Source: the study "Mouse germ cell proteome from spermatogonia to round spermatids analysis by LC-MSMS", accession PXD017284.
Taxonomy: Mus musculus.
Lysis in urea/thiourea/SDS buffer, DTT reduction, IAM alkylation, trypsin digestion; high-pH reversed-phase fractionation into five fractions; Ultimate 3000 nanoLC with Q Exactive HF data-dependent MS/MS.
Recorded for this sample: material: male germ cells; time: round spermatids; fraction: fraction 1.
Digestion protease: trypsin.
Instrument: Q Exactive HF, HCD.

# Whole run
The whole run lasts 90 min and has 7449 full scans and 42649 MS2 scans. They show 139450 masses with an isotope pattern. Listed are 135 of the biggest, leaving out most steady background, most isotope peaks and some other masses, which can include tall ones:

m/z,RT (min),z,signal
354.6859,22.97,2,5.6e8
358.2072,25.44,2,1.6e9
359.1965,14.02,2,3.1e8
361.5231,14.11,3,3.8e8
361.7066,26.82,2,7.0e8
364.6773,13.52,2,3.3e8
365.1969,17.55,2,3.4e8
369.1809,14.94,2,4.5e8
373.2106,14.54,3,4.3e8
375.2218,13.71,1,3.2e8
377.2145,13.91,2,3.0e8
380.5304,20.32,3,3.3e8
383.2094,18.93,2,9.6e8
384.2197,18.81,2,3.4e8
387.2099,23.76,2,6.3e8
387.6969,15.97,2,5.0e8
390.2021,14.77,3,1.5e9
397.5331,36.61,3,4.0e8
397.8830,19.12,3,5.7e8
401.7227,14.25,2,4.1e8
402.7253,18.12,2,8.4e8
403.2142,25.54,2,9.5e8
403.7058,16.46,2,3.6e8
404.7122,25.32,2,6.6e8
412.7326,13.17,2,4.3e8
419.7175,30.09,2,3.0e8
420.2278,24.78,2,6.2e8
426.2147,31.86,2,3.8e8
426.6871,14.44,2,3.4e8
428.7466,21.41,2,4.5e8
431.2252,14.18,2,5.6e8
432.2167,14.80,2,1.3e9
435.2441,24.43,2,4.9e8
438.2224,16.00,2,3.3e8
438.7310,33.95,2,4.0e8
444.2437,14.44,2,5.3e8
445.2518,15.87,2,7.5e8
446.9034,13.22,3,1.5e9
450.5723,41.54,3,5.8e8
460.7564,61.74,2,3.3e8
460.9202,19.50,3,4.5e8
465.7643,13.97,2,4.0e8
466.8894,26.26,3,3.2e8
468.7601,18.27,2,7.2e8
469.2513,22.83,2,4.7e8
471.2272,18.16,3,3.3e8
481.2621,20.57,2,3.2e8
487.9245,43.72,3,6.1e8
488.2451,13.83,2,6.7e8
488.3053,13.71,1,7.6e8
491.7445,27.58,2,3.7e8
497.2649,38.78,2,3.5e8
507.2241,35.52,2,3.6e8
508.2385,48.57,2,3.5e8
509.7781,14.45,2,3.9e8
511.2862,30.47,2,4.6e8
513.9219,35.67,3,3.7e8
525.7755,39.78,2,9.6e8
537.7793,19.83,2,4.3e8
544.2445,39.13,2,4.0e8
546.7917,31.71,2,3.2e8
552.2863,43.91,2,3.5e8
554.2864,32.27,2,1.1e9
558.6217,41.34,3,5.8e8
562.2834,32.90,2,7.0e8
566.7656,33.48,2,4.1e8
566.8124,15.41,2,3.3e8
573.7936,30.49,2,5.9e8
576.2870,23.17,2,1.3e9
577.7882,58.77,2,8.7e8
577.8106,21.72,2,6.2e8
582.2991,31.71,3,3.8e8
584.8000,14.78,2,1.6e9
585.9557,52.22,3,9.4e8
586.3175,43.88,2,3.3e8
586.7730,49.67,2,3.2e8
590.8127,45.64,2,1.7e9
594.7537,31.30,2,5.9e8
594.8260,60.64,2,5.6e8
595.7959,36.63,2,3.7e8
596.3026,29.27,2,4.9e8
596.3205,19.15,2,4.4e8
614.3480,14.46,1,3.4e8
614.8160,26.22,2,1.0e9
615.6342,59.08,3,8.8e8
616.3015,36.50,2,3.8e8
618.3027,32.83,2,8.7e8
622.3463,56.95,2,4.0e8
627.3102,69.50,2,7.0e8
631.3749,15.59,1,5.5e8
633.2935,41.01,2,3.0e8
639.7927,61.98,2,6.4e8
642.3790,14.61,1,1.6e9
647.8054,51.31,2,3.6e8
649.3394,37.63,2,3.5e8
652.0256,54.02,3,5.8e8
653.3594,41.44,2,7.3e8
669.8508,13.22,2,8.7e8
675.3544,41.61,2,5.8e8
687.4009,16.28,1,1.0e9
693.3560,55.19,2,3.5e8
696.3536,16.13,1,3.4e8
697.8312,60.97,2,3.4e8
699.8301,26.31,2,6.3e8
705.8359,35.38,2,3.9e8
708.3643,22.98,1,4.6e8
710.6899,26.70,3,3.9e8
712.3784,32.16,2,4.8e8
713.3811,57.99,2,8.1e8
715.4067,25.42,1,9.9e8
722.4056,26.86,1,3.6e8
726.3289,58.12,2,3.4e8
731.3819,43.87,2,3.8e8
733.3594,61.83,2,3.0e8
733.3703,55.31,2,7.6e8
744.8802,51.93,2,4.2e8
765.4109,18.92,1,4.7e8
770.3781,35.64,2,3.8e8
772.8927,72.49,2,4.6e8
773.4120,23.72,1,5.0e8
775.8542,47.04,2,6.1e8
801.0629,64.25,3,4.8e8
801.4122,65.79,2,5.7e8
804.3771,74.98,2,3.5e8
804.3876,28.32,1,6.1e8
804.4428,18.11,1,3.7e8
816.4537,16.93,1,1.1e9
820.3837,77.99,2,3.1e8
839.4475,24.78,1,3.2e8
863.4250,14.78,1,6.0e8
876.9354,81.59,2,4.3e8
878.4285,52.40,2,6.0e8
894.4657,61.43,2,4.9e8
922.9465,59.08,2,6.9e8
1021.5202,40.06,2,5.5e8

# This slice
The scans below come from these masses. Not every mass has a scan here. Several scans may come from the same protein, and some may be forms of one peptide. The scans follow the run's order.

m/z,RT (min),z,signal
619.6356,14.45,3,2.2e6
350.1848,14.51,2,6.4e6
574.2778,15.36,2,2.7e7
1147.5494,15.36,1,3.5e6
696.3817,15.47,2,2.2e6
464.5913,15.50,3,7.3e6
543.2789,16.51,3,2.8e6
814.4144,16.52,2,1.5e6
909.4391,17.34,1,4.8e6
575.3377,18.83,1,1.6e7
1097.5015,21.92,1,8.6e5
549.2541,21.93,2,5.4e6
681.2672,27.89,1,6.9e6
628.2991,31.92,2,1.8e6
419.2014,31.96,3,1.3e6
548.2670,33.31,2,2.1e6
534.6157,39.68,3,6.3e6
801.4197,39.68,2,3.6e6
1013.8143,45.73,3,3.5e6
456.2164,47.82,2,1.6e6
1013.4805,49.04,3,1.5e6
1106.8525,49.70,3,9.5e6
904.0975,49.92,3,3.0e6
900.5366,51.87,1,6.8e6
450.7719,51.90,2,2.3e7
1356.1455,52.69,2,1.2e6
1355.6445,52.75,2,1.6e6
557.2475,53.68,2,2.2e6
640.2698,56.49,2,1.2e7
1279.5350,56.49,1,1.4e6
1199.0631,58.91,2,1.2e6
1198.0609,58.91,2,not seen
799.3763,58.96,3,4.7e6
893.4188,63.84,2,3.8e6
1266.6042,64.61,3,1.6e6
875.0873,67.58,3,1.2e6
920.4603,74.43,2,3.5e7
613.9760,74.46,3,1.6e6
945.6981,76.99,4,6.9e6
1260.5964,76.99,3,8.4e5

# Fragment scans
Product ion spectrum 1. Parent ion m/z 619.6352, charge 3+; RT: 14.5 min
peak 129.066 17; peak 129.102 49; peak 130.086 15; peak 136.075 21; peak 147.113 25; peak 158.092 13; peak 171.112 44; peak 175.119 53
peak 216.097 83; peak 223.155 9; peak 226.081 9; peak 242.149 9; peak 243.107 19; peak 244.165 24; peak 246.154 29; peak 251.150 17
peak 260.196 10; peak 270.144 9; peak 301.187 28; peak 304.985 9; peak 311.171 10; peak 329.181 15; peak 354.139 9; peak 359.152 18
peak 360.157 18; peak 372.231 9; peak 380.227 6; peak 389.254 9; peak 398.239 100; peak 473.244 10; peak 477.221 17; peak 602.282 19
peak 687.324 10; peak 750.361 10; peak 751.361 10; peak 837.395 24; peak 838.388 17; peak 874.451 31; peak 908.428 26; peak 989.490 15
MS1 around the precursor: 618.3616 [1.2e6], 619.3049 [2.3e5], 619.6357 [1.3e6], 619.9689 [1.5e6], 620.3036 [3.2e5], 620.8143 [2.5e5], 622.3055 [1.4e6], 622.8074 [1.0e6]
Putative peptide: LGANQENQQPNHQPPGK, probability 99%
Source protein: Kinesin-like protein KIF20A (Kif20a, P97329)
Fragment assignments: 129.102 [y_1-H2O], 130.086 [y_1-NH3], 147.113 [y_1], 171.112 [b_2], 242.149 [b_3], 243.107 [internal-GAN], 301.187 [y_3], 380.227 [y_4-H2O], 398.239 [y_4], 477.221 [internal-QPNH], 687.324 [y_12 2+], 751.361 [y_13 2+], 874.451 [y_8]

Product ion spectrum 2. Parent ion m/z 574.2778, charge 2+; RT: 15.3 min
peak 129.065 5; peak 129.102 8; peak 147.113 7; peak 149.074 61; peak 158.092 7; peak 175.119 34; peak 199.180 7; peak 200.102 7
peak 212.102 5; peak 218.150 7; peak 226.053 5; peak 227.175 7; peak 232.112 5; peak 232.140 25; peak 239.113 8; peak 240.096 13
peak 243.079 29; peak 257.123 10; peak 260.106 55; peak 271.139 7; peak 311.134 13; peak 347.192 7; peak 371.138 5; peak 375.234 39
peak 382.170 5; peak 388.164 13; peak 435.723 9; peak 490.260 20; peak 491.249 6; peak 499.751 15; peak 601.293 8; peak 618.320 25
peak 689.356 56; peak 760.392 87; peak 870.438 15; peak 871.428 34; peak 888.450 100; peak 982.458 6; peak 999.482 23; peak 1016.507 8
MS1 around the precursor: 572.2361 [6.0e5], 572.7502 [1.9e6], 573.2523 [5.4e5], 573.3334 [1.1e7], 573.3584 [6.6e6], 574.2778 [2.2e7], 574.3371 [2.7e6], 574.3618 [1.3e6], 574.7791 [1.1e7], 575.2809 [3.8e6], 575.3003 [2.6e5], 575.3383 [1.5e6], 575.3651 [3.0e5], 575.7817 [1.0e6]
Putative peptide: MQQAAQDTVR, probability 99%
Source protein: BBSome interacting protein 1 (Bbip1, J3QMK2)
Fragment assignments: 158.092 [y_1-NH3], 175.119 [y_1], 200.102 [internal-QA], 232.112 [a_2], 243.079 [b_2-NH3], 257.123 [internal-QQ], 260.106 [b_2], 271.139 [internal-QAA], 371.138 [b_3-NH3], 375.234 [y_3], 388.164 [b_3], 435.723 [y_8-H2O 2+], 490.260 [y_4], 499.751 [y_9-H2O 2+], 601.293 [y_5-NH3], 618.320 [y_5], 689.356 [y_6], 760.392 [y_7], 870.438 [y_8-H2O], 871.428 [y_8-NH3], 888.450 [y_8], 999.482 [y_9-NH3], 1016.507 [y_9]

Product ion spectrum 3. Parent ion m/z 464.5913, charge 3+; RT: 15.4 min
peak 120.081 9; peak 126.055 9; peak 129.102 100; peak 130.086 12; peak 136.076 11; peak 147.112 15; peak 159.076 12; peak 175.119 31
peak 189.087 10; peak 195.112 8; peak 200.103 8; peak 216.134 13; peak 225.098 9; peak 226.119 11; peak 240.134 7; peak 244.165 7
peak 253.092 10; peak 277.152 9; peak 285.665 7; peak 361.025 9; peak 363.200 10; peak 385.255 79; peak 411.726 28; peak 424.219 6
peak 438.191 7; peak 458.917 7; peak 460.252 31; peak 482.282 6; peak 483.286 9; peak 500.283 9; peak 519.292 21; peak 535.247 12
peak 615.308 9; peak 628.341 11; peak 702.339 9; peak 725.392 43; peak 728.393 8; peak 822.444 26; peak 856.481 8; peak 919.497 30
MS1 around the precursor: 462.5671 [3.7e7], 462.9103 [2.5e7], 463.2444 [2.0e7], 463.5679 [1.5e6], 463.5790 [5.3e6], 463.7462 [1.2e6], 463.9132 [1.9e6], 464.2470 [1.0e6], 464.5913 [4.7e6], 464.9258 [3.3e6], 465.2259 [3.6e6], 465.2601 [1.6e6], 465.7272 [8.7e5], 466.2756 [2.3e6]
Putative peptide: KESKPPPQDPLR, probability 99%
Source protein: Tudor domain-containing protein 1 (Tdrd1, Q99MV1)
Fragment assignments: 175.119 [y_1], 195.112 [internal-PP], 216.134 [internal-SK], 226.119 [internal-PQ], 240.134 [b_2-H2O], 277.152 [b_5-NH3 2+], 285.665 [b_5 2+], 363.200 [y_6 2+], 385.255 [y_3], 411.726 [y_7 2+], 458.917 [prec-NH3 3+], 460.252 [y_8 2+], 500.283 [y_4], 535.247 [internal-PPPQD], 628.341 [y_5], 725.392 [y_6], 822.444 [y_7], 919.497 [y_8]

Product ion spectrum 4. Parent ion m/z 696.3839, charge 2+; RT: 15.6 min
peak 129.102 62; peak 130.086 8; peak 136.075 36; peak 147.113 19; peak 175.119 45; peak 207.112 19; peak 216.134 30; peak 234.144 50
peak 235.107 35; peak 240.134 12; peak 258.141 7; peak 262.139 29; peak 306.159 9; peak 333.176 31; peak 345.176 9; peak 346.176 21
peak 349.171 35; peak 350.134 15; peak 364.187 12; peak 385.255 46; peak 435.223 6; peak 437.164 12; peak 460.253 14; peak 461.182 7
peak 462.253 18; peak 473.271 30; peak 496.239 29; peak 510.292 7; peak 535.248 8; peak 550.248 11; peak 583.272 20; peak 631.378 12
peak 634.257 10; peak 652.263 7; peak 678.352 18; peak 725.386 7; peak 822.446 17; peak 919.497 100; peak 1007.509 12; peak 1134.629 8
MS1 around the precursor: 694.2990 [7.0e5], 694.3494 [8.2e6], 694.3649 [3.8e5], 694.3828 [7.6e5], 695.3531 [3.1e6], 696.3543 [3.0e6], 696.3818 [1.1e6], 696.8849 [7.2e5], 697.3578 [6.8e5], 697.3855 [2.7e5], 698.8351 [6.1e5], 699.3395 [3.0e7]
The same neutral mass as scan 3, at another charge and at about the same time. Shared peaks include scan 3's y_1, y_3, y_6, y_7, y_8 and y_8 2+.
Putative peptide: KESKPPPQDPLR, probability 99%
Source protein: Tudor domain-containing protein 1 (Tdrd1, Q99MV1)
Fragment assignments: 175.119 [y_1], 240.134 [b_2-H2O], 258.141 [b_2], 345.176 [b_3], 385.255 [y_3], 460.253 [y_8 2+], 473.271 [b_4], 535.248 [internal-PPPQD], 725.386 [y_6], 822.446 [y_7], 919.497 [y_8], 1007.509 [b_9], 1134.629 [y_10]

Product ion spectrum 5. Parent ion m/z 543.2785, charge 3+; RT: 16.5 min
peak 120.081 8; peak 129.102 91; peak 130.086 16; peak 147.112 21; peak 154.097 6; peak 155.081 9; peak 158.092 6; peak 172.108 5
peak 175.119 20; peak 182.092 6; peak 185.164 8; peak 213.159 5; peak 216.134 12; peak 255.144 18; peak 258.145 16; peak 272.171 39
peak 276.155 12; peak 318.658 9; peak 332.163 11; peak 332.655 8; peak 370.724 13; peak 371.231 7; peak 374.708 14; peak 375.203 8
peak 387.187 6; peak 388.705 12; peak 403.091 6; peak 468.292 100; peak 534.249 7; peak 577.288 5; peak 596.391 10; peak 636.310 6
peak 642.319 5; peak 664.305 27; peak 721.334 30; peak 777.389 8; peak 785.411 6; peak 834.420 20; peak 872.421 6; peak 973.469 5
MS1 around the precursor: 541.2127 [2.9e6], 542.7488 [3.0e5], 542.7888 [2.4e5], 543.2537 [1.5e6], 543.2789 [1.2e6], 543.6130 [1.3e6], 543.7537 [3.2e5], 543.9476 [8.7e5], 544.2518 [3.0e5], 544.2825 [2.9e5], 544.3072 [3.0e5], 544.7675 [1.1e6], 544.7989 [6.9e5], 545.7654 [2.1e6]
Putative peptide: QASKEHLLGSTAEEK, probability 90%
Source protein: Eukaryotic translation elongation factor 1 epsilon-1 (Eef1e1, Q9D1M4)
Fragment assignments: 129.102 [y_1-H2O], 130.086 [y_1-NH3], 147.112 [y_1], 172.108 [a_2], 182.092 [b_2-H2O], 258.145 [y_2-H2O], 276.155 [y_2], 332.163 [b_6-H2O 2+], 332.655 [y_6 2+], 387.187 [y_3-H2O], 388.705 [b_7-H2O 2+], 577.288 [y_5], 664.305 [y_6], 721.334 [y_7], 777.389 [b_7-NH3], 834.420 [y_8]

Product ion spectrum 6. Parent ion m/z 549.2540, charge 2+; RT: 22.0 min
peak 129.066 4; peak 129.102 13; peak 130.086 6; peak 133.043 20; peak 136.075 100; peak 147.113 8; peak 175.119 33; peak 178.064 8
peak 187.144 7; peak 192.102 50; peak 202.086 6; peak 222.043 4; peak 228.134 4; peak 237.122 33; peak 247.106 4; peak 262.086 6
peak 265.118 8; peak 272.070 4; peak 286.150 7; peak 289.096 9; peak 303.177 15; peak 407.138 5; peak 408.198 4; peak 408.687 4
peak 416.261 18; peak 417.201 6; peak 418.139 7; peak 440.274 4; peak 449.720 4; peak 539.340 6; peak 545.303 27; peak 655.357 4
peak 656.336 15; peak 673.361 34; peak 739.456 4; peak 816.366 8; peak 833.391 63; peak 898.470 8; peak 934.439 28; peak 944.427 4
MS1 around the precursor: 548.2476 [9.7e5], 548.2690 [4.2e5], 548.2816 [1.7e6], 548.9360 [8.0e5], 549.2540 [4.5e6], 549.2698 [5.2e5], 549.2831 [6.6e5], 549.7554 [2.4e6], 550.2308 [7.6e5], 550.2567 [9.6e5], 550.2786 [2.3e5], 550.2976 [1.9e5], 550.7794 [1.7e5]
Putative peptide: YTC(+57.02)QELQR, probability 99%
Source protein: THO complex subunit 5 homolog (Thoc5, Q8BKT7)
Fragment assignments: 133.043 [immonium C(cam)], 136.075 [immonium Y], 175.119 [y_1], 237.122 [a_2], 247.106 [b_2-H2O], 262.086 [internal-TC(+57.02)], 265.118 [b_2], 286.150 [y_2-NH3], 289.096 [internal-C(+57.02)Q], 303.177 [y_2], 407.138 [b_3-H2O], 408.198 [y_6-H2O 2+], 408.687 [y_6-NH3 2+], 416.261 [y_3], 417.201 [y_6 2+], 418.139 [internal-C(+57.02)QE], 545.303 [y_4], 655.357 [y_5-H2O], 656.336 [y_5-NH3], 673.361 [y_5], 816.366 [y_6-NH3], 833.391 [y_6], 934.439 [y_7]

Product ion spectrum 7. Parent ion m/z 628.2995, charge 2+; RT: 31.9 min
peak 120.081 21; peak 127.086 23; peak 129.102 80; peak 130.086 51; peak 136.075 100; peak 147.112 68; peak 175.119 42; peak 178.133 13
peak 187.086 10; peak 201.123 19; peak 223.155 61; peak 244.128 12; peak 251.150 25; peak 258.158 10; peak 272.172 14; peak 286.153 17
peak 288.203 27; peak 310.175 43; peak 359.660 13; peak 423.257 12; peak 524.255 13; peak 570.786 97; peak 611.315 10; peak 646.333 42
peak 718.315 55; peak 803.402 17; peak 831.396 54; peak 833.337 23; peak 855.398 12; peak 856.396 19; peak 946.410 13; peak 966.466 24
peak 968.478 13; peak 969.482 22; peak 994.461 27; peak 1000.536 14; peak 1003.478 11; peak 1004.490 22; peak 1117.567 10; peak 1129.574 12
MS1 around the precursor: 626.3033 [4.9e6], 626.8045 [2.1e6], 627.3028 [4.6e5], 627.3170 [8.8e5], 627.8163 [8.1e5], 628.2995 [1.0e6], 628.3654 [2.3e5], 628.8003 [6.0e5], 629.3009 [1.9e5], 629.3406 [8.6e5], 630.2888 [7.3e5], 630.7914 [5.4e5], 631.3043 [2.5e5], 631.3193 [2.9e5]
Putative peptide: DPGRDYELYK, probability 90%
Source protein: THO complex subunit 5 homolog (Thoc5, Q8BKT7)
Fragment assignments: 129.102 [y_1-H2O], 130.086 [y_1-NH3], 136.075 [immonium Y], 147.112 [y_1], 310.175 [y_2], 423.257 [y_3], 570.786 [y_9 2+], 718.315 [internal-PGRDYE], 833.337 [b_7], 946.410 [b_8], 968.478 [y_7-H2O]

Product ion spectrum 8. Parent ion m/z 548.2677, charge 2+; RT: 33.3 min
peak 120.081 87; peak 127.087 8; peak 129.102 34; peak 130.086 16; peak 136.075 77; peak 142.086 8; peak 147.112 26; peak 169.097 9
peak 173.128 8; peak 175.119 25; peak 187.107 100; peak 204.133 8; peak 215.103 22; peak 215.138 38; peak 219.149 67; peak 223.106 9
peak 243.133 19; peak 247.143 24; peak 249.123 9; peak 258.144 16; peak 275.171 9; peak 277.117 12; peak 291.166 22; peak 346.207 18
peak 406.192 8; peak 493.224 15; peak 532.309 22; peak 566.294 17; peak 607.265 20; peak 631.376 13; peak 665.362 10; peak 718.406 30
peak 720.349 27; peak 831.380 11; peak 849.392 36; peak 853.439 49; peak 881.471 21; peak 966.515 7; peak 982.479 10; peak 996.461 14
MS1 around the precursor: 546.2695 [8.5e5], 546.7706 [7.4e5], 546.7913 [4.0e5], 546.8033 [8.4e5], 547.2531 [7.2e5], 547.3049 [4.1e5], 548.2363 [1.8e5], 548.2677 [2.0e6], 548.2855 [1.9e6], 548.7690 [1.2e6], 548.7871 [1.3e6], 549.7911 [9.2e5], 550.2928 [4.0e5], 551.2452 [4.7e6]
Putative peptide: VFELNSDSGK, probability 99%
Source protein: BSD domain-containing protein 1 (Bsdc1, Q80Y55)
Fragment assignments: 120.081 [immonium F], 129.102 [y_1-H2O], 130.086 [y_1-NH3], 147.112 [y_1], 187.107 [y_2-NH3], 204.133 [y_2], 219.149 [a_2], 247.143 [b_2], 249.123 [internal-FE-CO], 277.117 [internal-FE], 291.166 [y_3], 406.192 [y_4], 493.224 [y_5], 607.265 [y_6], 720.349 [y_7], 831.380 [y_8-H2O], 849.392 [y_8], 996.461 [y_9]
Likely co-fragmented peptide: LESTVEVYR (2+), giving 175.119 [y_1], 243.133 [b_2], 566.294 [y_4], 665.362 [y_5], 853.439 [y_7], 982.479 [y_8]

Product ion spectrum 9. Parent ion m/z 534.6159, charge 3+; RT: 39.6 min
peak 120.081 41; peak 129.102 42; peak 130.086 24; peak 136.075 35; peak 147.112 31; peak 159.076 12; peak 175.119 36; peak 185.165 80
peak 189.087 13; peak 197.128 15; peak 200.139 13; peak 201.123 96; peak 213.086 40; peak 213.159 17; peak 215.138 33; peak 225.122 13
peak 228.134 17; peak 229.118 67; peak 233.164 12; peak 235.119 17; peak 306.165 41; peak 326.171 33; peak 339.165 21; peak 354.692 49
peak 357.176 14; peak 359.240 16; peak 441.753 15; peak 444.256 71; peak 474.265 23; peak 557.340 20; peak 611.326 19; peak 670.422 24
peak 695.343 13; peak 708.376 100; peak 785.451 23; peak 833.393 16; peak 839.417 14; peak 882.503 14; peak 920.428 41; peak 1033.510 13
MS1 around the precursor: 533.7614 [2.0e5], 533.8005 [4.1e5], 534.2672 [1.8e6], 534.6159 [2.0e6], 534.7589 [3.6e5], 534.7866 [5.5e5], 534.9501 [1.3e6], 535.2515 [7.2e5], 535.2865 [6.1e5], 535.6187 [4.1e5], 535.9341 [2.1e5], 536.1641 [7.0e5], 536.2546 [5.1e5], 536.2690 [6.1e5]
Putative peptide: LVELNLSGKDEQEK, probability 90%
Source protein: Predicted gene 10220 (Gm10220, K7N660)
Fragment assignments: 129.102 [y_1-H2O], 130.086 [y_1-NH3], 147.112 [y_1], 185.165 [a_2], 213.159 [b_2], 695.343 [y_12 2+], 833.393 [y_7], 920.428 [y_8], 1033.510 [y_9]
Likely co-fragmented peptide: GEPDIIPATR (2+), giving 175.119 [y_1], 444.256 [y_4], 557.340 [y_5], 670.422 [y_6], 785.451 [y_7], 882.503 [y_8]

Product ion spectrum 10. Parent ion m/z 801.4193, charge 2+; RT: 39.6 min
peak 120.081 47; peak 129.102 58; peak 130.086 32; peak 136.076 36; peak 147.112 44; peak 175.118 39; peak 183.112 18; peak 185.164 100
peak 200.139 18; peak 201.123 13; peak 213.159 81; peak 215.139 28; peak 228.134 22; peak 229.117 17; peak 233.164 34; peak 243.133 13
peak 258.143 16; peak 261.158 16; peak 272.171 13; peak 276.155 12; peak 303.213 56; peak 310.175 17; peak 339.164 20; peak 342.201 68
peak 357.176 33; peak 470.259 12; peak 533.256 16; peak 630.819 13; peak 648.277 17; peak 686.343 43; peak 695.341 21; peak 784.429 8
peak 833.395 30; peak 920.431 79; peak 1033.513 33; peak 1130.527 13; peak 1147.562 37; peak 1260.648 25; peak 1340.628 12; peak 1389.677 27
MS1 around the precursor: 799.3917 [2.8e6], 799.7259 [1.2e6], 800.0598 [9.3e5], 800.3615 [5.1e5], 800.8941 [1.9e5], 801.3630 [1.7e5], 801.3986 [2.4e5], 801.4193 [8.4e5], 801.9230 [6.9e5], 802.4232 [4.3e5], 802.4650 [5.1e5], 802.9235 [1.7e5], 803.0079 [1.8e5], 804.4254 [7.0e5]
Same neutral mass as scan 9, in a different charge state and at about the same time. Shared peaks include scan 9's b_2, y_1, y_7, y_8, y_9 and y_12 2+.
Putative peptide: LVELNLSGKDEQEK, probability 99%
Source protein: Predicted gene 10220 (Gm10220, K7N660)
Fragment assignments: 129.102 [y_1-H2O], 130.086 [y_1-NH3], 147.112 [y_1], 183.112 [internal-LS-H2O], 185.164 [a_2], 200.139 [internal-LN-CO], 201.123 [internal-LS], 213.159 [b_2], 215.139 [internal-EL-CO], 228.134 [internal-LN], 229.117 [internal-VE], 243.133 [internal-EL], 258.143 [y_2-H2O], 276.155 [y_2], 339.164 [internal-ELN-H2O], 342.201 [b_3], 357.176 [internal-ELN], 470.259 [internal-ELNL], 533.256 [y_4], 630.819 [y_11 2+], 648.277 [y_5], 686.343 [y_12-H2O 2+], 695.341 [y_12 2+], 833.395 [y_7], 920.431 [y_8], 1033.513 [y_9], 1130.527 [y_10-NH3], 1147.562 [y_10], 1260.648 [y_11], 1389.677 [y_12]

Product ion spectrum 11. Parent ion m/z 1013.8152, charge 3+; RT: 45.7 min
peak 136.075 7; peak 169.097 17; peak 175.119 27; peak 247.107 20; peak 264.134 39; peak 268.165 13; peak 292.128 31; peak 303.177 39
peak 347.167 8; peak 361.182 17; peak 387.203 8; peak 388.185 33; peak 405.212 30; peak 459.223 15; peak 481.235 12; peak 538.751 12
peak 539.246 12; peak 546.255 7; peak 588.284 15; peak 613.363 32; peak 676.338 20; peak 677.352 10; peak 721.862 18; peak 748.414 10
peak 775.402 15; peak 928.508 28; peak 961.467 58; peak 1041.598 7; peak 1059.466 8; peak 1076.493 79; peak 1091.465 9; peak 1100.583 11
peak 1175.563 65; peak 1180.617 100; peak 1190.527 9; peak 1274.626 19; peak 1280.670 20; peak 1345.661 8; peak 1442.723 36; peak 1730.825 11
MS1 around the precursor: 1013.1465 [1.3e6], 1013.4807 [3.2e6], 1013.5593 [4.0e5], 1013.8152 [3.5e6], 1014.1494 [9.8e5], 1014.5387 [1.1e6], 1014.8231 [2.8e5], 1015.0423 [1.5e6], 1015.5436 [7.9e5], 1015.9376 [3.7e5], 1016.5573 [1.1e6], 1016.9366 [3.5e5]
Putative peptide: QYLASQEDSSVVSSNPAVVN(+0.98)GEVGGSKGDR isolated at M+2, probability 90%
Source protein: Tudor domain-containing protein 1 (Tdrd1, Q99MV1)
Fragment assignments: 136.075 [immonium Y], 169.097 [internal-PA], 175.119 [y_1], 264.134 [a_2], 268.165 [internal-PAV], 292.128 [b_2], 347.167 [y_3], 387.203 [b_3-H2O], 388.185 [b_3-NH3], 405.212 [b_3], 459.223 [b_4-NH3], 481.235 [y_10 2+], 538.751 [y_11 2+], 546.255 [b_5-NH3], 588.284 [y_12 2+], 676.338 [y_7], 721.862 [y_15 2+], 775.402 [y_8], 961.467 [y_10], 1059.466 [y_11-NH3], 1076.493 [y_11], 1091.465 [b_10-H2O], 1175.563 [y_12], 1190.527 [b_11-H2O], 1274.626 [y_13], 1345.661 [y_14], 1442.723 [y_15], 1730.825 [y_18]

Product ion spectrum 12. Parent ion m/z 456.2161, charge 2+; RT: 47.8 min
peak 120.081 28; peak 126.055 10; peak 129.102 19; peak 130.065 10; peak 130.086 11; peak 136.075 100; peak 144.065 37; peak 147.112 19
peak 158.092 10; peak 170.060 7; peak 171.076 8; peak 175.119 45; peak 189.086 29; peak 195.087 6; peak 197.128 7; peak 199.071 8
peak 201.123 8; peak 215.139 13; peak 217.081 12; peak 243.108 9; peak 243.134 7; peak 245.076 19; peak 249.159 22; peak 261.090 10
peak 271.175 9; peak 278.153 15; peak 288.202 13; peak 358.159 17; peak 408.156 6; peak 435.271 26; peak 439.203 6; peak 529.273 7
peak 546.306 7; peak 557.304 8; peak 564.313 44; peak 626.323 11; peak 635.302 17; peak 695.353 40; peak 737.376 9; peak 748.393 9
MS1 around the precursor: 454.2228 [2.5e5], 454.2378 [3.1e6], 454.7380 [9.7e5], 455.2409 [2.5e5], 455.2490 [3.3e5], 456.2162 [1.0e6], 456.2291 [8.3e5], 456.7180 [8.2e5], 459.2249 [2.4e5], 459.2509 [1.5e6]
Putative peptide: DTMEFIR, probability 99%
Source protein: Centriolar coiled-coil protein of 110 kDa (Ccp110, Q7TSH4)
Fragment assignments: 120.081 [immonium F], 158.092 [y_1-NH3], 175.119 [y_1], 189.086 [a_2], 199.071 [b_2-H2O], 217.081 [b_2], 271.175 [y_2-NH3], 288.202 [y_2], 408.156 [internal-MEF], 435.271 [y_3], 546.306 [y_4-H2O], 564.313 [y_4], 695.353 [y_5]

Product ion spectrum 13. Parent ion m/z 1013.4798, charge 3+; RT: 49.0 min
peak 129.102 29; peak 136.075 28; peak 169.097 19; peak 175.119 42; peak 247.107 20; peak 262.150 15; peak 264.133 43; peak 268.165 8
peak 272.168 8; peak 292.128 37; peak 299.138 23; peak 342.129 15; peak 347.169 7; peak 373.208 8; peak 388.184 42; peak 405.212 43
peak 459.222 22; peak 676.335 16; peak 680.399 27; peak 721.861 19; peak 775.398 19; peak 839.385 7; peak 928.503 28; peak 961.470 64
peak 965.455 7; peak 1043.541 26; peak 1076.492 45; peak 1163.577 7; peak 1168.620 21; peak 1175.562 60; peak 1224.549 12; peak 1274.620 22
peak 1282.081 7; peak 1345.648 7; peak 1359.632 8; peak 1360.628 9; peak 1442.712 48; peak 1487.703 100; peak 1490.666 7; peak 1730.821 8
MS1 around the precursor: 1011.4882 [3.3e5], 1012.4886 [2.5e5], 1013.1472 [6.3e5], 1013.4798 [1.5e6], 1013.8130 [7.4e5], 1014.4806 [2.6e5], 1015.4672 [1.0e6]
Putative peptide: QYLASQEDSSVVSSNPAVVN(+0.98)GEVGGSKGDR isolated at M+1, probability 90%
Source protein: Tudor domain-containing protein 1 (Tdrd1, Q99MV1)
Fragment assignments: 136.075 [immonium Y], 169.097 [internal-PA], 175.119 [y_1], 264.133 [a_2], 268.165 [internal-PAV], 292.128 [b_2], 347.169 [y_3], 373.208 [internal-SSVV], 388.184 [b_3-NH3], 405.212 [b_3], 459.222 [b_4-NH3], 676.335 [y_7], 721.861 [y_15 2+], 775.398 [y_8], 961.470 [y_10], 1076.492 [y_11], 1175.562 [y_12], 1274.620 [y_13], 1345.648 [y_14], 1442.712 [y_15], 1730.821 [y_18]

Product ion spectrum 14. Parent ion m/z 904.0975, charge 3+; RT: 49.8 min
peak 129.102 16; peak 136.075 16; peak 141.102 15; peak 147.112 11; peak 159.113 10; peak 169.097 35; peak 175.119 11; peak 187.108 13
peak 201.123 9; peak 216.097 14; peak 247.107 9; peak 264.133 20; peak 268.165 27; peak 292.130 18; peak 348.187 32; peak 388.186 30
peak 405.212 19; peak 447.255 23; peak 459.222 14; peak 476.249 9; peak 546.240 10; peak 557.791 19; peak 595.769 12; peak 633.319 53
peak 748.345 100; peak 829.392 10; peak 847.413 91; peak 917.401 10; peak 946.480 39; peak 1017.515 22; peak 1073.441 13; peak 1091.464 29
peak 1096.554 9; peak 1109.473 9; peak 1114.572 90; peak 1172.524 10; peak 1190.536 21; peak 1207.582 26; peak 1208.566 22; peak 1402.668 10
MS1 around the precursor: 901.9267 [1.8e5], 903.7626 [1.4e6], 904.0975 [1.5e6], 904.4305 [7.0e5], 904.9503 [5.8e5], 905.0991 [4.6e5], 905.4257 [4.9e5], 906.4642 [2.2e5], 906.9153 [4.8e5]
Putative peptide: QYLASQEDSSVVSSNPAVVN(+0.98)GEVGGSK isolated at M+1, probability 90%
Source protein: Tudor domain-containing protein 1 (Tdrd1, Q99MV1)
Fragment assignments: 129.102 [y_1-H2O], 136.075 [immonium Y], 141.102 [internal-PA-CO], 147.112 [y_1], 159.113 [internal-SV-CO], 169.097 [internal-PA], 187.108 [internal-SV], 216.097 [internal-SQ], 264.133 [a_2], 268.165 [internal-PAV], 292.130 [b_2], 348.187 [y_4], 388.186 [b_3-NH3], 405.212 [b_3], 447.255 [y_5], 459.222 [b_4-NH3], 476.249 [b_4], 557.791 [y_12 2+], 633.319 [y_7], 748.345 [y_8], 847.413 [y_9], 917.401 [b_8-H2O], 946.480 [y_10], 1017.515 [y_11], 1091.464 [b_10-H2O], 1096.554 [y_12-H2O], 1109.473 [b_10], 1114.572 [y_12], 1190.536 [b_11-H2O], 1402.668 [y_15]

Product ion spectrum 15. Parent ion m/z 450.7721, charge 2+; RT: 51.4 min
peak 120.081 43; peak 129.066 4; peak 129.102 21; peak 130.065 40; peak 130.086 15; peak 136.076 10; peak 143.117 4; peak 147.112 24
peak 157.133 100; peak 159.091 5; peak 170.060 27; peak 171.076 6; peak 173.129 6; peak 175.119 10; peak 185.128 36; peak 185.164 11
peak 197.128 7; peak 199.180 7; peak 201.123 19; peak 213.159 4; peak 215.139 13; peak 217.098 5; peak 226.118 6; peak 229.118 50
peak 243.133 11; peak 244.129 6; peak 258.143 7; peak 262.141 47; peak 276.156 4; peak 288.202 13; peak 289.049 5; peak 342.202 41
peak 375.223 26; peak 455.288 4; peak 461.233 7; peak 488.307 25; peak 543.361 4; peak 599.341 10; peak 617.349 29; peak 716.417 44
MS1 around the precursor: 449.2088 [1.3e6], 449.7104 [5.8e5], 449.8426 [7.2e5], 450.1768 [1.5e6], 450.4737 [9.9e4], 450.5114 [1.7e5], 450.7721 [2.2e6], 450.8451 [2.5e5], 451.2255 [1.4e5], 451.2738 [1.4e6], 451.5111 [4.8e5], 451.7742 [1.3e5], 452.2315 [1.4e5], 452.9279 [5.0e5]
Putative peptide: ALVELIDK, probability 99%
Source protein: Tudor domain-containing protein 1 (Tdrd1, Q99MV1)
Fragment assignments: 129.102 [y_1-H2O], 130.086 [y_1-NH3], 147.112 [y_1], 157.133 [a_2], 185.128 [b_2], 185.164 [internal-LV-CO], 201.123 [internal-VE-CO], 213.159 [internal-LV], 215.139 [internal-EL-CO], 229.118 [internal-VE], 243.133 [internal-EL], 244.129 [y_2-H2O], 262.141 [y_2], 342.202 [internal-LVE], 375.223 [y_3], 455.288 [internal-LVEL], 488.307 [y_4], 599.341 [y_5-H2O], 617.349 [y_5], 716.417 [y_6]

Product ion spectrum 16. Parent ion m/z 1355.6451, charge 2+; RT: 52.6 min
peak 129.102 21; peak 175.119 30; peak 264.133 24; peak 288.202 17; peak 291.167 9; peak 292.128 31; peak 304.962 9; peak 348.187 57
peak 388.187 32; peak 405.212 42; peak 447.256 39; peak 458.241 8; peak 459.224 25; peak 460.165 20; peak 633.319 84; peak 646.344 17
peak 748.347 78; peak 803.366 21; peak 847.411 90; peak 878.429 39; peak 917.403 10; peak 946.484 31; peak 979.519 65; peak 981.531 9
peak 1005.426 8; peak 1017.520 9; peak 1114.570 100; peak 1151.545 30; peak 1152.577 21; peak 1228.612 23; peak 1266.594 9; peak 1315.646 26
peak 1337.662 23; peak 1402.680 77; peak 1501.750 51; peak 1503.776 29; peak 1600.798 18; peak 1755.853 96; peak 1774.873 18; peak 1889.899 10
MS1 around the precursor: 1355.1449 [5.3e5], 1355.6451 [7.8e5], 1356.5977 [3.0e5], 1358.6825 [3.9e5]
Putative peptide: QYLASQEDSSVVSSNPAVVN(+0.98)GEVGGSK isolated at M+1, probability 90%
Source protein: Tudor domain-containing protein 1 (Tdrd1, Q99MV1)
Fragment assignments: 129.102 [y_1-H2O], 264.133 [a_2], 291.167 [y_3], 292.128 [b_2], 348.187 [y_4], 388.187 [b_3-NH3], 405.212 [b_3], 447.256 [y_5], 458.241 [b_4-H2O], 459.224 [b_4-NH3], 460.165 [internal-SQED], 633.319 [y_7], 748.347 [y_8], 847.411 [y_9], 917.403 [b_8-H2O], 946.484 [y_10], 1005.426 [b_9-NH3], 1017.520 [y_11], 1114.570 [y_12], 1228.612 [y_13], 1315.646 [y_14], 1402.680 [y_15], 1501.750 [y_16], 1600.798 [y_17], 1774.873 [y_19], 1889.899 [y_20]

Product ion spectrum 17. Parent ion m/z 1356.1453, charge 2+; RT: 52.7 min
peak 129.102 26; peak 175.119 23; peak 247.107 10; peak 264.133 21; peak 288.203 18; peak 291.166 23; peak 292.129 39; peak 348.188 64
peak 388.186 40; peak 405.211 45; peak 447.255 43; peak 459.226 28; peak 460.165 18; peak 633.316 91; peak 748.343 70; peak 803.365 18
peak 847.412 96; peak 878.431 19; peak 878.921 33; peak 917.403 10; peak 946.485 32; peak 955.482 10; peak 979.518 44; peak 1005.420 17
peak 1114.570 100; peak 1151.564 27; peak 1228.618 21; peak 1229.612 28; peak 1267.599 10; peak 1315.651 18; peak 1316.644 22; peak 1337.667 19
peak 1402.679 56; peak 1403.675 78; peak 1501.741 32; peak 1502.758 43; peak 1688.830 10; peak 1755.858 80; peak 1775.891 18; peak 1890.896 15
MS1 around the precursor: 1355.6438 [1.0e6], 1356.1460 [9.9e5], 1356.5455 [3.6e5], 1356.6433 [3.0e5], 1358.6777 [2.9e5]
Putative peptide: QYLASQEDSSVVSSNPAVVN(+0.98)GEVGGSK isolated at M+2, probability 90%
Source protein: Tudor domain-containing protein 1 (Tdrd1, Q99MV1)
Fragment assignments: 129.102 [y_1-H2O], 264.133 [a_2], 291.166 [y_3], 292.129 [b_2], 348.188 [y_4], 388.186 [b_3-NH3], 405.211 [b_3], 447.255 [y_5], 459.226 [b_4-NH3], 460.165 [internal-SQED], 633.316 [y_7], 748.343 [y_8], 803.365 [b_7-NH3], 847.412 [y_9], 917.403 [b_8-H2O], 946.485 [y_10], 1005.420 [b_9-NH3], 1114.570 [y_12], 1228.618 [y_13], 1229.612 [y_13 isotope], 1315.651 [y_14], 1316.644 [y_14 isotope], 1402.679 [y_15], 1403.675 [y_15 isotope], 1501.741 [y_16]

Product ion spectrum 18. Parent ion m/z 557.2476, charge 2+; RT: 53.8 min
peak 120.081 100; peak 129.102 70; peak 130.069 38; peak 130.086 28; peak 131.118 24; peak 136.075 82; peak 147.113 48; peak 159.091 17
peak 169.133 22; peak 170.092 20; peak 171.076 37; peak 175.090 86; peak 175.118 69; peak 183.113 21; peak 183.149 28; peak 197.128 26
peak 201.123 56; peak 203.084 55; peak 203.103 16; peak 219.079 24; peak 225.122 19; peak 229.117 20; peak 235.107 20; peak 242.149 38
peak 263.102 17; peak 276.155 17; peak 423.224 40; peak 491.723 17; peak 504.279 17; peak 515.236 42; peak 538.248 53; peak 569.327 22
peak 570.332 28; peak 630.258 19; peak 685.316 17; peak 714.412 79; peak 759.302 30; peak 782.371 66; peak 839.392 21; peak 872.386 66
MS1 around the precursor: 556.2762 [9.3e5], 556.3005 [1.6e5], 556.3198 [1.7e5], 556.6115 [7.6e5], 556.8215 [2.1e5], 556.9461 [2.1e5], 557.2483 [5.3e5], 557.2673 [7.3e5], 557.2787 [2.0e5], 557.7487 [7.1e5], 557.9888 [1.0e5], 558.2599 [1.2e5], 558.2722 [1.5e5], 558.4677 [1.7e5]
Putative peptide: MAEPFN(+0.98)FEK, probability 99%
Source protein: Tudor domain-containing protein 1 (Tdrd1, Q99MV1)
Fragment assignments: 120.081 [immonium F], 129.102 [y_1-H2O], 130.086 [y_1-NH3], 147.113 [y_1], 175.090 [a_2], 203.084 [b_2], 276.155 [y_2], 423.224 [y_3], 491.723 [y_8 2+], 538.248 [y_4], 685.316 [y_5], 782.371 [y_6]

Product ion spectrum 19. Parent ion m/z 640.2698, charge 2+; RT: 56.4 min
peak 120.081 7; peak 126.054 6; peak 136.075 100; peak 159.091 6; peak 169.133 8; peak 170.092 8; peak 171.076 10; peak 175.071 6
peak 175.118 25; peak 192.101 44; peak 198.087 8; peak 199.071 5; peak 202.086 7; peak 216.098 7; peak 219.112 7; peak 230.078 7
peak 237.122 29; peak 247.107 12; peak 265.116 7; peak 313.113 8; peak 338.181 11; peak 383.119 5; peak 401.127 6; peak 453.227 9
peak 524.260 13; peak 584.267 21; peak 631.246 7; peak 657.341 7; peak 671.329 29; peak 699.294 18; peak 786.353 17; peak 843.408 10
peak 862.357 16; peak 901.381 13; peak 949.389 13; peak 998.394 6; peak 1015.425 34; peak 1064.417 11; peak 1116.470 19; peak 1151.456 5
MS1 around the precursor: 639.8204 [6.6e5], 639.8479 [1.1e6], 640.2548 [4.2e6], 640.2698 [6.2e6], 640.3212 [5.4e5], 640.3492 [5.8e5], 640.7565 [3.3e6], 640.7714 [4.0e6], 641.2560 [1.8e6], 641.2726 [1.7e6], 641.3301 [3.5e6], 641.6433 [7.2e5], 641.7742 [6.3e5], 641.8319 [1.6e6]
Putative peptide: YTNDDFWYR, probability 99%
Source protein: Tudor domain-containing protein 1 (Tdrd1, Q99MV1)
Fragment assignments: 120.081 [immonium F], 136.075 [immonium Y], 159.091 [immonium W], 175.118 [y_1], 198.087 [internal-TN-H2O], 216.098 [internal-TN], 230.078 [internal-ND], 237.122 [a_2], 247.107 [b_2-H2O], 265.116 [b_2], 338.181 [y_2], 524.260 [y_3], 671.329 [y_4], 786.353 [y_5], 901.381 [y_6], 998.394 [y_7-NH3], 1015.425 [y_7], 1116.470 [y_8]

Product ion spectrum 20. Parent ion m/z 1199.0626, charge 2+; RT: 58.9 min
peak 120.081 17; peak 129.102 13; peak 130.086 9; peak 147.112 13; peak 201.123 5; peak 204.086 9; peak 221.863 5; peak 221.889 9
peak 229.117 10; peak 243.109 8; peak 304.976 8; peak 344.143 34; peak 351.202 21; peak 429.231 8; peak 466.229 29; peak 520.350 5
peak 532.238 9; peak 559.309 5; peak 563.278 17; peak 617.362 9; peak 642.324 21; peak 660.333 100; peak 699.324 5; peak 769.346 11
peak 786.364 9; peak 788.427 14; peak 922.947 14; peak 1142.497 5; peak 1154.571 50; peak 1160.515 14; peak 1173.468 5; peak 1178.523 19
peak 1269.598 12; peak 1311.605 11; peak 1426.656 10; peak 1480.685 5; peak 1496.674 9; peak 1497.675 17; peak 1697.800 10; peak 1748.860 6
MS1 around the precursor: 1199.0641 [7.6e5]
Putative peptide: LDDLNQSLADYC(+57.02)AQKPPN(+0.98)GFK isolated at M+2, probability 75%
Source protein: Tudor domain-containing protein 1 (Tdrd1, Q99MV1), if the peptide is right
Fragment assignments: 120.081 [immonium F], 129.102 [y_1-H2O], 130.086 [y_1-NH3], 147.112 [y_1], 201.123 [a_2], 229.117 [b_2], 243.109 [internal-NQ], 344.143 [b_3], 351.202 [y_3], 466.229 [y_4], 563.278 [y_5], 660.333 [y_6], 699.324 [b_6], 786.364 [b_7], 788.427 [y_7], 1496.674 [y_13], 1497.675 [y_13 isotope]

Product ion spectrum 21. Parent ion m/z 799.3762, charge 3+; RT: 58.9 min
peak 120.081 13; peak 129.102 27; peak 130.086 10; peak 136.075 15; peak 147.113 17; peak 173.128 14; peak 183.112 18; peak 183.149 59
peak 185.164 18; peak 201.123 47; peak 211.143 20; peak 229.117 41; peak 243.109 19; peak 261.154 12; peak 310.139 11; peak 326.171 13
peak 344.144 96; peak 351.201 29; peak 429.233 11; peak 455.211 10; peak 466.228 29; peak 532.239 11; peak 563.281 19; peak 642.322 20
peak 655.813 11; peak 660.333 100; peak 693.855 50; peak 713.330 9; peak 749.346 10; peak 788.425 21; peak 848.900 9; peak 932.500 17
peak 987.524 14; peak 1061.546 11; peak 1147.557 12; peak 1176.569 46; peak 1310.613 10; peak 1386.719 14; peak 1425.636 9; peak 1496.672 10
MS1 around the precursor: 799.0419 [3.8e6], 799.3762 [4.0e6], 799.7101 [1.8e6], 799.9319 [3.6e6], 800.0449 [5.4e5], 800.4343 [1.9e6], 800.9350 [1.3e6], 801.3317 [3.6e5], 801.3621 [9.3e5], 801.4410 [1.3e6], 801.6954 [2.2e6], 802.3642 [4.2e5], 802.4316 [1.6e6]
Putative peptide: LDDLNQSLADYC(+57.02)AQKPPN(+0.98)GFK isolated at M+1, probability 50%
Source protein: Tudor domain-containing protein 1 (Tdrd1, Q99MV1), if the peptide is right
Fragment assignments: 120.081 [immonium F], 129.102 [y_1-H2O], 130.086 [y_1-NH3], 136.075 [immonium Y], 147.113 [y_1], 201.123 [a_2], 229.117 [b_2], 243.109 [internal-NQ], 310.139 [internal-PPN(+0.98)], 344.144 [b_3], 351.201 [y_3], 466.228 [y_4], 563.281 [y_5], 655.813 [y_11 2+], 660.333 [y_6], 713.330 [y_12 2+], 788.425 [y_7], 848.900 [y_15 2+], 987.524 [y_9], 1147.557 [y_10], 1310.613 [y_11], 1425.636 [y_12], 1496.672 [y_13]

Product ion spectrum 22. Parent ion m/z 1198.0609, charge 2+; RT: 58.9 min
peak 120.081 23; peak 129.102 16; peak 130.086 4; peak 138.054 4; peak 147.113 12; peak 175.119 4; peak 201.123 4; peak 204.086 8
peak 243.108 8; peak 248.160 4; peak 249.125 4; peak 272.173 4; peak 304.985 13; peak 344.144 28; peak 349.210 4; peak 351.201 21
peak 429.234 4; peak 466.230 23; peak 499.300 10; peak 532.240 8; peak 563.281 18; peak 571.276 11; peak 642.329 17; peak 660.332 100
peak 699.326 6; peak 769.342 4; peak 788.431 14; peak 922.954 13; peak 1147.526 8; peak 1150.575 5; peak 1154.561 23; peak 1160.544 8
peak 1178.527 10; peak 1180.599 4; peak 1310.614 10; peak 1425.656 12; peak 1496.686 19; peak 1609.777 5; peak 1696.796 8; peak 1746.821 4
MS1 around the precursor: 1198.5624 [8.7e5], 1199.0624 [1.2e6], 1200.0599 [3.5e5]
Putative peptide: LDDLNQSLADYC(+57.02)AQKPPN(+0.98)GFK, probability 98%
Source protein: Tudor domain-containing protein 1 (Tdrd1, Q99MV1)
Fragment assignments: 120.081 [immonium F], 129.102 [y_1-H2O], 130.086 [y_1-NH3], 147.113 [y_1], 201.123 [a_2], 243.108 [internal-NQ], 344.144 [b_3], 351.201 [y_3], 466.230 [y_4], 563.281 [y_5], 571.276 [b_5], 660.332 [y_6], 699.326 [b_6], 769.342 [b_7-NH3], 788.431 [y_7], 1310.614 [y_11], 1425.656 [y_12], 1496.686 [y_13], 1609.777 [y_14], 1696.796 [y_15]

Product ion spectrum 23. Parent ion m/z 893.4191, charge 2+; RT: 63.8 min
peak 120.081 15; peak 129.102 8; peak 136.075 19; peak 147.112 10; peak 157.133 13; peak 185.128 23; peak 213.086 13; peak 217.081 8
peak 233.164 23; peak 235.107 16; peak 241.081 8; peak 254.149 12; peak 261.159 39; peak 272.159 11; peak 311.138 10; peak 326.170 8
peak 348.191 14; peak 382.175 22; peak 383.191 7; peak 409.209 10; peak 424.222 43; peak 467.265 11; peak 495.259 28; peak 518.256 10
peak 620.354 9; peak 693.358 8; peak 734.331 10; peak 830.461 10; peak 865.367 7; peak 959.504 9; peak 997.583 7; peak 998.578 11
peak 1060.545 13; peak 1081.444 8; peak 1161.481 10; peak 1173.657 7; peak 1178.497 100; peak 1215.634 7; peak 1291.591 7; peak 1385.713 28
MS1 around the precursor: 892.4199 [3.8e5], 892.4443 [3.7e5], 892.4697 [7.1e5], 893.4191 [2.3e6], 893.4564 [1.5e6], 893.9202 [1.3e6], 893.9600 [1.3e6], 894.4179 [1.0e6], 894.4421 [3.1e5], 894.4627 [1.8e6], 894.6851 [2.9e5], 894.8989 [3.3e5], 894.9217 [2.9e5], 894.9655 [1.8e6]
Putative peptide: LFYAIPSEMSENQEK, probability 99%
Source protein: Tudor domain-containing protein 1 (Tdrd1, Q99MV1)
Fragment assignments: 120.081 [immonium F], 129.102 [y_1-H2O], 136.075 [immonium Y], 147.112 [y_1], 157.133 [internal-AI-CO], 185.128 [internal-AI], 217.081 [internal-SE], 233.164 [a_2], 235.107 [internal-YA], 261.159 [b_2], 311.138 [internal-FY], 348.191 [internal-YAI], 382.175 [internal-FYA], 424.222 [b_3], 467.265 [a_4], 495.259 [b_4], 518.256 [y_4], 734.331 [y_6], 865.367 [y_7], 1081.444 [y_9], 1161.481 [y_10-NH3], 1178.497 [y_10], 1291.591 [y_11]

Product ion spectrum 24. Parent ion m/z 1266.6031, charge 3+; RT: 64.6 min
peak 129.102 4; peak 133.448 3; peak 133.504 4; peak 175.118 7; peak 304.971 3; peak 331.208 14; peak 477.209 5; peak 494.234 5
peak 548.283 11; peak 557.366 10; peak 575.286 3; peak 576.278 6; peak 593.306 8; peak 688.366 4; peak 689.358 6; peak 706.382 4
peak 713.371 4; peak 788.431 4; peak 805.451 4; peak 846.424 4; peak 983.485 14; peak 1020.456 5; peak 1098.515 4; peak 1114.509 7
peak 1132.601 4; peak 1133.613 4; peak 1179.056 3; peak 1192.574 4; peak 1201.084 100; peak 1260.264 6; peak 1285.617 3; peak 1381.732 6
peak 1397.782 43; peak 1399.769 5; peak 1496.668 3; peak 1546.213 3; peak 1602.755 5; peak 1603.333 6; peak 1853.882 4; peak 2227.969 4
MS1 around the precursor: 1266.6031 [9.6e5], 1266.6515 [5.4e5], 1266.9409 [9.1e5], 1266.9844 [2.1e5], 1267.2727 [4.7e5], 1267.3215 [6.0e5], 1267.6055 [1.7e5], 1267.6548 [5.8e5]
Putative peptide: QLDHVLVEMGYGVKPGEQSSTEQSVDHSALEDVGR isolated at M+1, probability 90%
Source protein: Tudor domain-containing protein 1 (Tdrd1, Q99MV1)
Fragment assignments: 175.118 [y_1], 331.208 [y_3], 477.209 [b_4-NH3], 494.234 [b_4], 575.286 [y_5], 576.278 [b_5-NH3], 593.306 [b_5], 688.366 [y_6], 689.358 [b_6-NH3], 706.382 [b_6], 788.431 [b_7-NH3], 805.451 [b_7], 846.424 [y_8], 983.485 [y_9], 1098.515 [y_10], 1114.509 [y_21 2+], 1260.264 [prec-H2O 3+], 1285.617 [b_11], 1496.668 [y_28 2+], 1546.213 [y_29 2+], 1602.755 [y_30 2+], 2227.969 [y_21]

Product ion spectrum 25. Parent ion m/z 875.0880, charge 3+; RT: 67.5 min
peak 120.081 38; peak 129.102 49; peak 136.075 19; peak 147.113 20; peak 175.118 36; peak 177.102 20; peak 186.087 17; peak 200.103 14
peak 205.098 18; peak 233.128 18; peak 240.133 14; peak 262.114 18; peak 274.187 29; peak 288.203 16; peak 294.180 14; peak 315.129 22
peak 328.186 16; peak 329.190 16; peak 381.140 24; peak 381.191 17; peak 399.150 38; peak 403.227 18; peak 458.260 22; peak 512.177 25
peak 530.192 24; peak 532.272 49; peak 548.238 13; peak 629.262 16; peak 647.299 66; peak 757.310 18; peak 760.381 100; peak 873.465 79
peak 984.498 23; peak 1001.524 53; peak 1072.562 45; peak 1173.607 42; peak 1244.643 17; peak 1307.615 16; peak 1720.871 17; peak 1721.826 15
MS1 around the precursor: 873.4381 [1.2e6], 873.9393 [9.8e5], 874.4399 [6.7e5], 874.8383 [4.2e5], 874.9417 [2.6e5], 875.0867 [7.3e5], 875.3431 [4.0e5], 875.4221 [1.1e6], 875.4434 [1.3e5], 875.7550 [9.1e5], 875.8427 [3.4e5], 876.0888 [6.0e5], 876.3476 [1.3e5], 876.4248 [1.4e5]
Putative peptide: QGETMVEKPYSEATAQLIDEEVR, probability 99%
Source protein: Mitochondrial inner membrane m-AAA protease component AFG3L1 (Afg3l1, Q920A7)
Fragment assignments: 136.075 [immonium Y], 175.118 [y_1], 186.087 [b_2], 200.103 [internal-AQ], 274.187 [y_2], 315.129 [b_3], 399.150 [b_4-NH3], 403.227 [y_3], 530.192 [b_5-NH3], 532.272 [y_4], 629.262 [b_6-NH3], 647.299 [y_5], 757.310 [b_7-H2O], 760.381 [y_6], 873.465 [y_7], 984.498 [y_8-NH3], 1001.524 [y_8], 1072.562 [y_9], 1173.607 [y_10], 1244.643 [y_11]

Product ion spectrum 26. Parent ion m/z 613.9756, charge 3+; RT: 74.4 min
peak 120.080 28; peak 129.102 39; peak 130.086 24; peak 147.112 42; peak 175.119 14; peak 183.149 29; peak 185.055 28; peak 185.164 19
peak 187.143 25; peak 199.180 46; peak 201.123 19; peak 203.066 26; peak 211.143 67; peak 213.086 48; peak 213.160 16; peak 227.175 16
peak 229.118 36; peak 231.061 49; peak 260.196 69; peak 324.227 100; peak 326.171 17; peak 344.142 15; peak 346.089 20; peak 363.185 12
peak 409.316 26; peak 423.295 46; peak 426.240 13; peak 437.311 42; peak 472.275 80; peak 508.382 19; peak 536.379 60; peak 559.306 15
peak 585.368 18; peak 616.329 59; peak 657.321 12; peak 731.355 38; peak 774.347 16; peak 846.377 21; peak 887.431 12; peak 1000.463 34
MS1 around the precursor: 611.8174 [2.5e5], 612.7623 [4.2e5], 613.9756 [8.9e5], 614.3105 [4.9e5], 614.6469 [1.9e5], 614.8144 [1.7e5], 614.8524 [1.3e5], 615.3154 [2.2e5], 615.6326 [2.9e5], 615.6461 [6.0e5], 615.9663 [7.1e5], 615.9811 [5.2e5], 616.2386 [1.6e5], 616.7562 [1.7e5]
Putative peptide: LPLIVIDDDDDGSPDLK, probability 99%
Source protein: Germ cell nuclear acidic protein (Gcna, A0A1D9BZF0)
Fragment assignments: 129.102 [y_1-H2O], 130.086 [y_1-NH3], 147.112 [y_1], 183.149 [a_2], 185.164 [internal-IV-CO], 199.180 [internal-LI-CO], 201.123 [internal-ID-CO], 203.066 [internal-DD-CO], 211.143 [b_2], 213.086 [internal-PD], 213.160 [internal-IV], 227.175 [internal-LI], 229.118 [internal-ID], 231.061 [internal-DD], 260.196 [y_2], 324.227 [b_3], 326.171 [internal-PDL], 344.142 [internal-IDD], 346.089 [internal-DDD], 409.316 [a_4], 423.295 [internal-PLIV], 437.311 [b_4], 472.275 [y_4], 508.382 [a_5], 536.379 [b_5], 559.306 [y_5], 616.329 [y_6], 731.355 [y_7], 846.377 [y_8]

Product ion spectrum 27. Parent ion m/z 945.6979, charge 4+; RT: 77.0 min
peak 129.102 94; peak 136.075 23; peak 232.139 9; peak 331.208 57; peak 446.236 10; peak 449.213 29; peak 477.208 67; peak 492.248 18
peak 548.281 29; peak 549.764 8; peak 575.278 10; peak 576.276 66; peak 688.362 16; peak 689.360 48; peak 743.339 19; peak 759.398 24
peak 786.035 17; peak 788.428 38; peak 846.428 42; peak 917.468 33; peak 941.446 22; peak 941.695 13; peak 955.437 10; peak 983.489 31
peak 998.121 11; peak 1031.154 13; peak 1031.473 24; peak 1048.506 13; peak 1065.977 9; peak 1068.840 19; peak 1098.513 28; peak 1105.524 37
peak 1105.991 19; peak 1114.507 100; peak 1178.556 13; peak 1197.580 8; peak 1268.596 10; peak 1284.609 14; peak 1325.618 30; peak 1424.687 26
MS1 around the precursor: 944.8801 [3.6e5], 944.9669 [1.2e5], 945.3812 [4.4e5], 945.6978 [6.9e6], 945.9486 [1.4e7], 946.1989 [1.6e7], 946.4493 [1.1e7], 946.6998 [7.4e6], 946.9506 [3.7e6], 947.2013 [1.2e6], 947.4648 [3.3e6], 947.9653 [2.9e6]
Putative peptide: (-17.03)-QLDHVLVEMGYGVKPGEQSSTEQSVDHSALEDVGR, probability 99%
Source protein: Tudor domain-containing protein 1 (Tdrd1, Q99MV1)
Fragment assignments: 136.075 [immonium Y], 232.139 [y_2], 331.208 [y_3], 446.236 [y_4], 449.213 [a_4], 477.208 [b_4], 492.248 [y_9 2+], 548.281 [a_5], 549.764 [y_10 2+], 575.278 [y_5], 576.276 [b_5], 688.362 [y_6], 689.360 [b_6], 743.339 [y_21 3+], 759.398 [y_7], 786.035 [y_22 3+], 788.428 [b_7], 846.428 [y_8], 917.468 [b_8], 941.446 [prec-NH3 4+], 941.695 [prec-NH3 4+ isotope], 983.489 [y_9], 998.121 [y_28 3+], 1031.154 [y_29 3+], 1031.473 [b_29 3+], 1048.506 [b_9], 1065.977 [y_20 2+], 1068.840 [y_30 3+], 1098.513 [y_10], 1105.524 [b_10], 1105.991 [y_21-NH3 2+], 1114.507 [y_21 2+], 1178.556 [y_22 2+], 1197.580 [y_11], 1268.596 [b_11], 1284.609 [y_12], 1325.618 [b_12], 1424.687 [b_13]

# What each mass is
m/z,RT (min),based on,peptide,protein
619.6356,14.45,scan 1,LGANQENQQPNHQPPGK,Kif20a
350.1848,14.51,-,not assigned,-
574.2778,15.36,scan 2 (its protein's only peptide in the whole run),MQQAAQDTVR,Bbip1 (rests on one peptide)
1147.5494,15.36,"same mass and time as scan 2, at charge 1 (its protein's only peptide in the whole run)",MQQAAQDTVR,Bbip1 (rests on one peptide)
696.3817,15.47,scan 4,KESKPPPQDPLR,Tdrd1
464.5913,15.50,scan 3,KESKPPPQDPLR,Tdrd1
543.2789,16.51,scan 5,QASKEHLLGSTAEEK,Eef1e1
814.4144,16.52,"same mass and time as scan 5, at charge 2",QASKEHLLGSTAEEK,Eef1e1
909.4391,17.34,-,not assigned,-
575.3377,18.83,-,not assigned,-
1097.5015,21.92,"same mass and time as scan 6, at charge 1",YTC(+57.02)QELQR,Thoc5
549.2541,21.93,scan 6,YTC(+57.02)QELQR,Thoc5
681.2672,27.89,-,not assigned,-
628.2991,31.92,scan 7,DPGRDYELYK,Thoc5
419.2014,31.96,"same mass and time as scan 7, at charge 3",DPGRDYELYK,Thoc5
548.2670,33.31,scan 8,VFELNSDSGK,Bsdc1
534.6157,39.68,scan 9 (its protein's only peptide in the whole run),LVELNLSGKDEQEK,Predicted gene 10220 (K7N660) (rests on one peptide)
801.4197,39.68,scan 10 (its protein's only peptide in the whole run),LVELNLSGKDEQEK,Predicted gene 10220 (K7N660) (rests on one peptide)
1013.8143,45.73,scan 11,QYLASQEDSSVVSSNPAVVN(+0.98)GEVGGSKGDR isolated at M+2,Tdrd1
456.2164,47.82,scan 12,DTMEFIR,Ccp110
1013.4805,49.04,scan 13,QYLASQEDSSVVSSNPAVVN(+0.98)GEVGGSKGDR isolated at M+1,Tdrd1
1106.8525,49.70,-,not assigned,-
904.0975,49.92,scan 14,QYLASQEDSSVVSSNPAVVN(+0.98)GEVGGSK isolated at M+1,Tdrd1
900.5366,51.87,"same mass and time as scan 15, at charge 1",ALVELIDK,Tdrd1
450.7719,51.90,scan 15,ALVELIDK,Tdrd1
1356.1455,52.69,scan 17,QYLASQEDSSVVSSNPAVVN(+0.98)GEVGGSK isolated at M+2,Tdrd1
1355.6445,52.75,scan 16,QYLASQEDSSVVSSNPAVVN(+0.98)GEVGGSK isolated at M+1,Tdrd1
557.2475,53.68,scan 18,MAEPFN(+0.98)FEK,Tdrd1
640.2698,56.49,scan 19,YTNDDFWYR,Tdrd1
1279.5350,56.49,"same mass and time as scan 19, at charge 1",YTNDDFWYR,Tdrd1
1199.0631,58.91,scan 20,LDDLNQSLADYC(+57.02)AQKPPN(+0.98)GFK isolated at M+2 (uncertain),"Tdrd1, if the peptide is right"
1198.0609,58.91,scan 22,LDDLNQSLADYC(+57.02)AQKPPN(+0.98)GFK,Tdrd1
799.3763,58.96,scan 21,LDDLNQSLADYC(+57.02)AQKPPN(+0.98)GFK isolated at M+1 (only a guess),"Tdrd1, if the peptide is right"
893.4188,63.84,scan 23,LFYAIPSEMSENQEK,Tdrd1
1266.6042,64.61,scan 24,QLDHVLVEMGYGVKPGEQSSTEQSVDHSALEDVGR isolated at M+1,Tdrd1
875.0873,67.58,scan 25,QGETMVEKPYSEATAQLIDEEVR,Afg3l1
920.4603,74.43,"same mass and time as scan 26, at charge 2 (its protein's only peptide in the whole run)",LPLIVIDDDDDGSPDLK,Gcna (rests on one peptide)
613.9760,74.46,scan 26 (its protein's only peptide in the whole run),LPLIVIDDDDDGSPDLK,Gcna (rests on one peptide)
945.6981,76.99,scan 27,(-17.03)-QLDHVLVEMGYGVKPGEQSSTEQSVDHSALEDVGR,Tdrd1
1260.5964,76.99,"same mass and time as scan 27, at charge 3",(-17.03)-QLDHVLVEMGYGVKPGEQSSTEQSVDHSALEDVGR,Tdrd1

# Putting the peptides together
- Scans 3, 4, 11, 13, 14, 15, 16, 17, 18, 19, 22, 23, 24 and 27: 9 peptides of Tudor domain-containing protein 1 (Tdrd1, Q99MV1). These scans cover residues 14-34, 67-96, 430-464, 643-650, 736-756, 946-960 and 993-1001 of its 1172 residues. Scans 20 and 21 may belong here too.
- Scans 6 and 7: 2 peptides of THO complex subunit 5 homolog (Thoc5, Q8BKT7). These scans cover residues 47-64 of its 683 residues.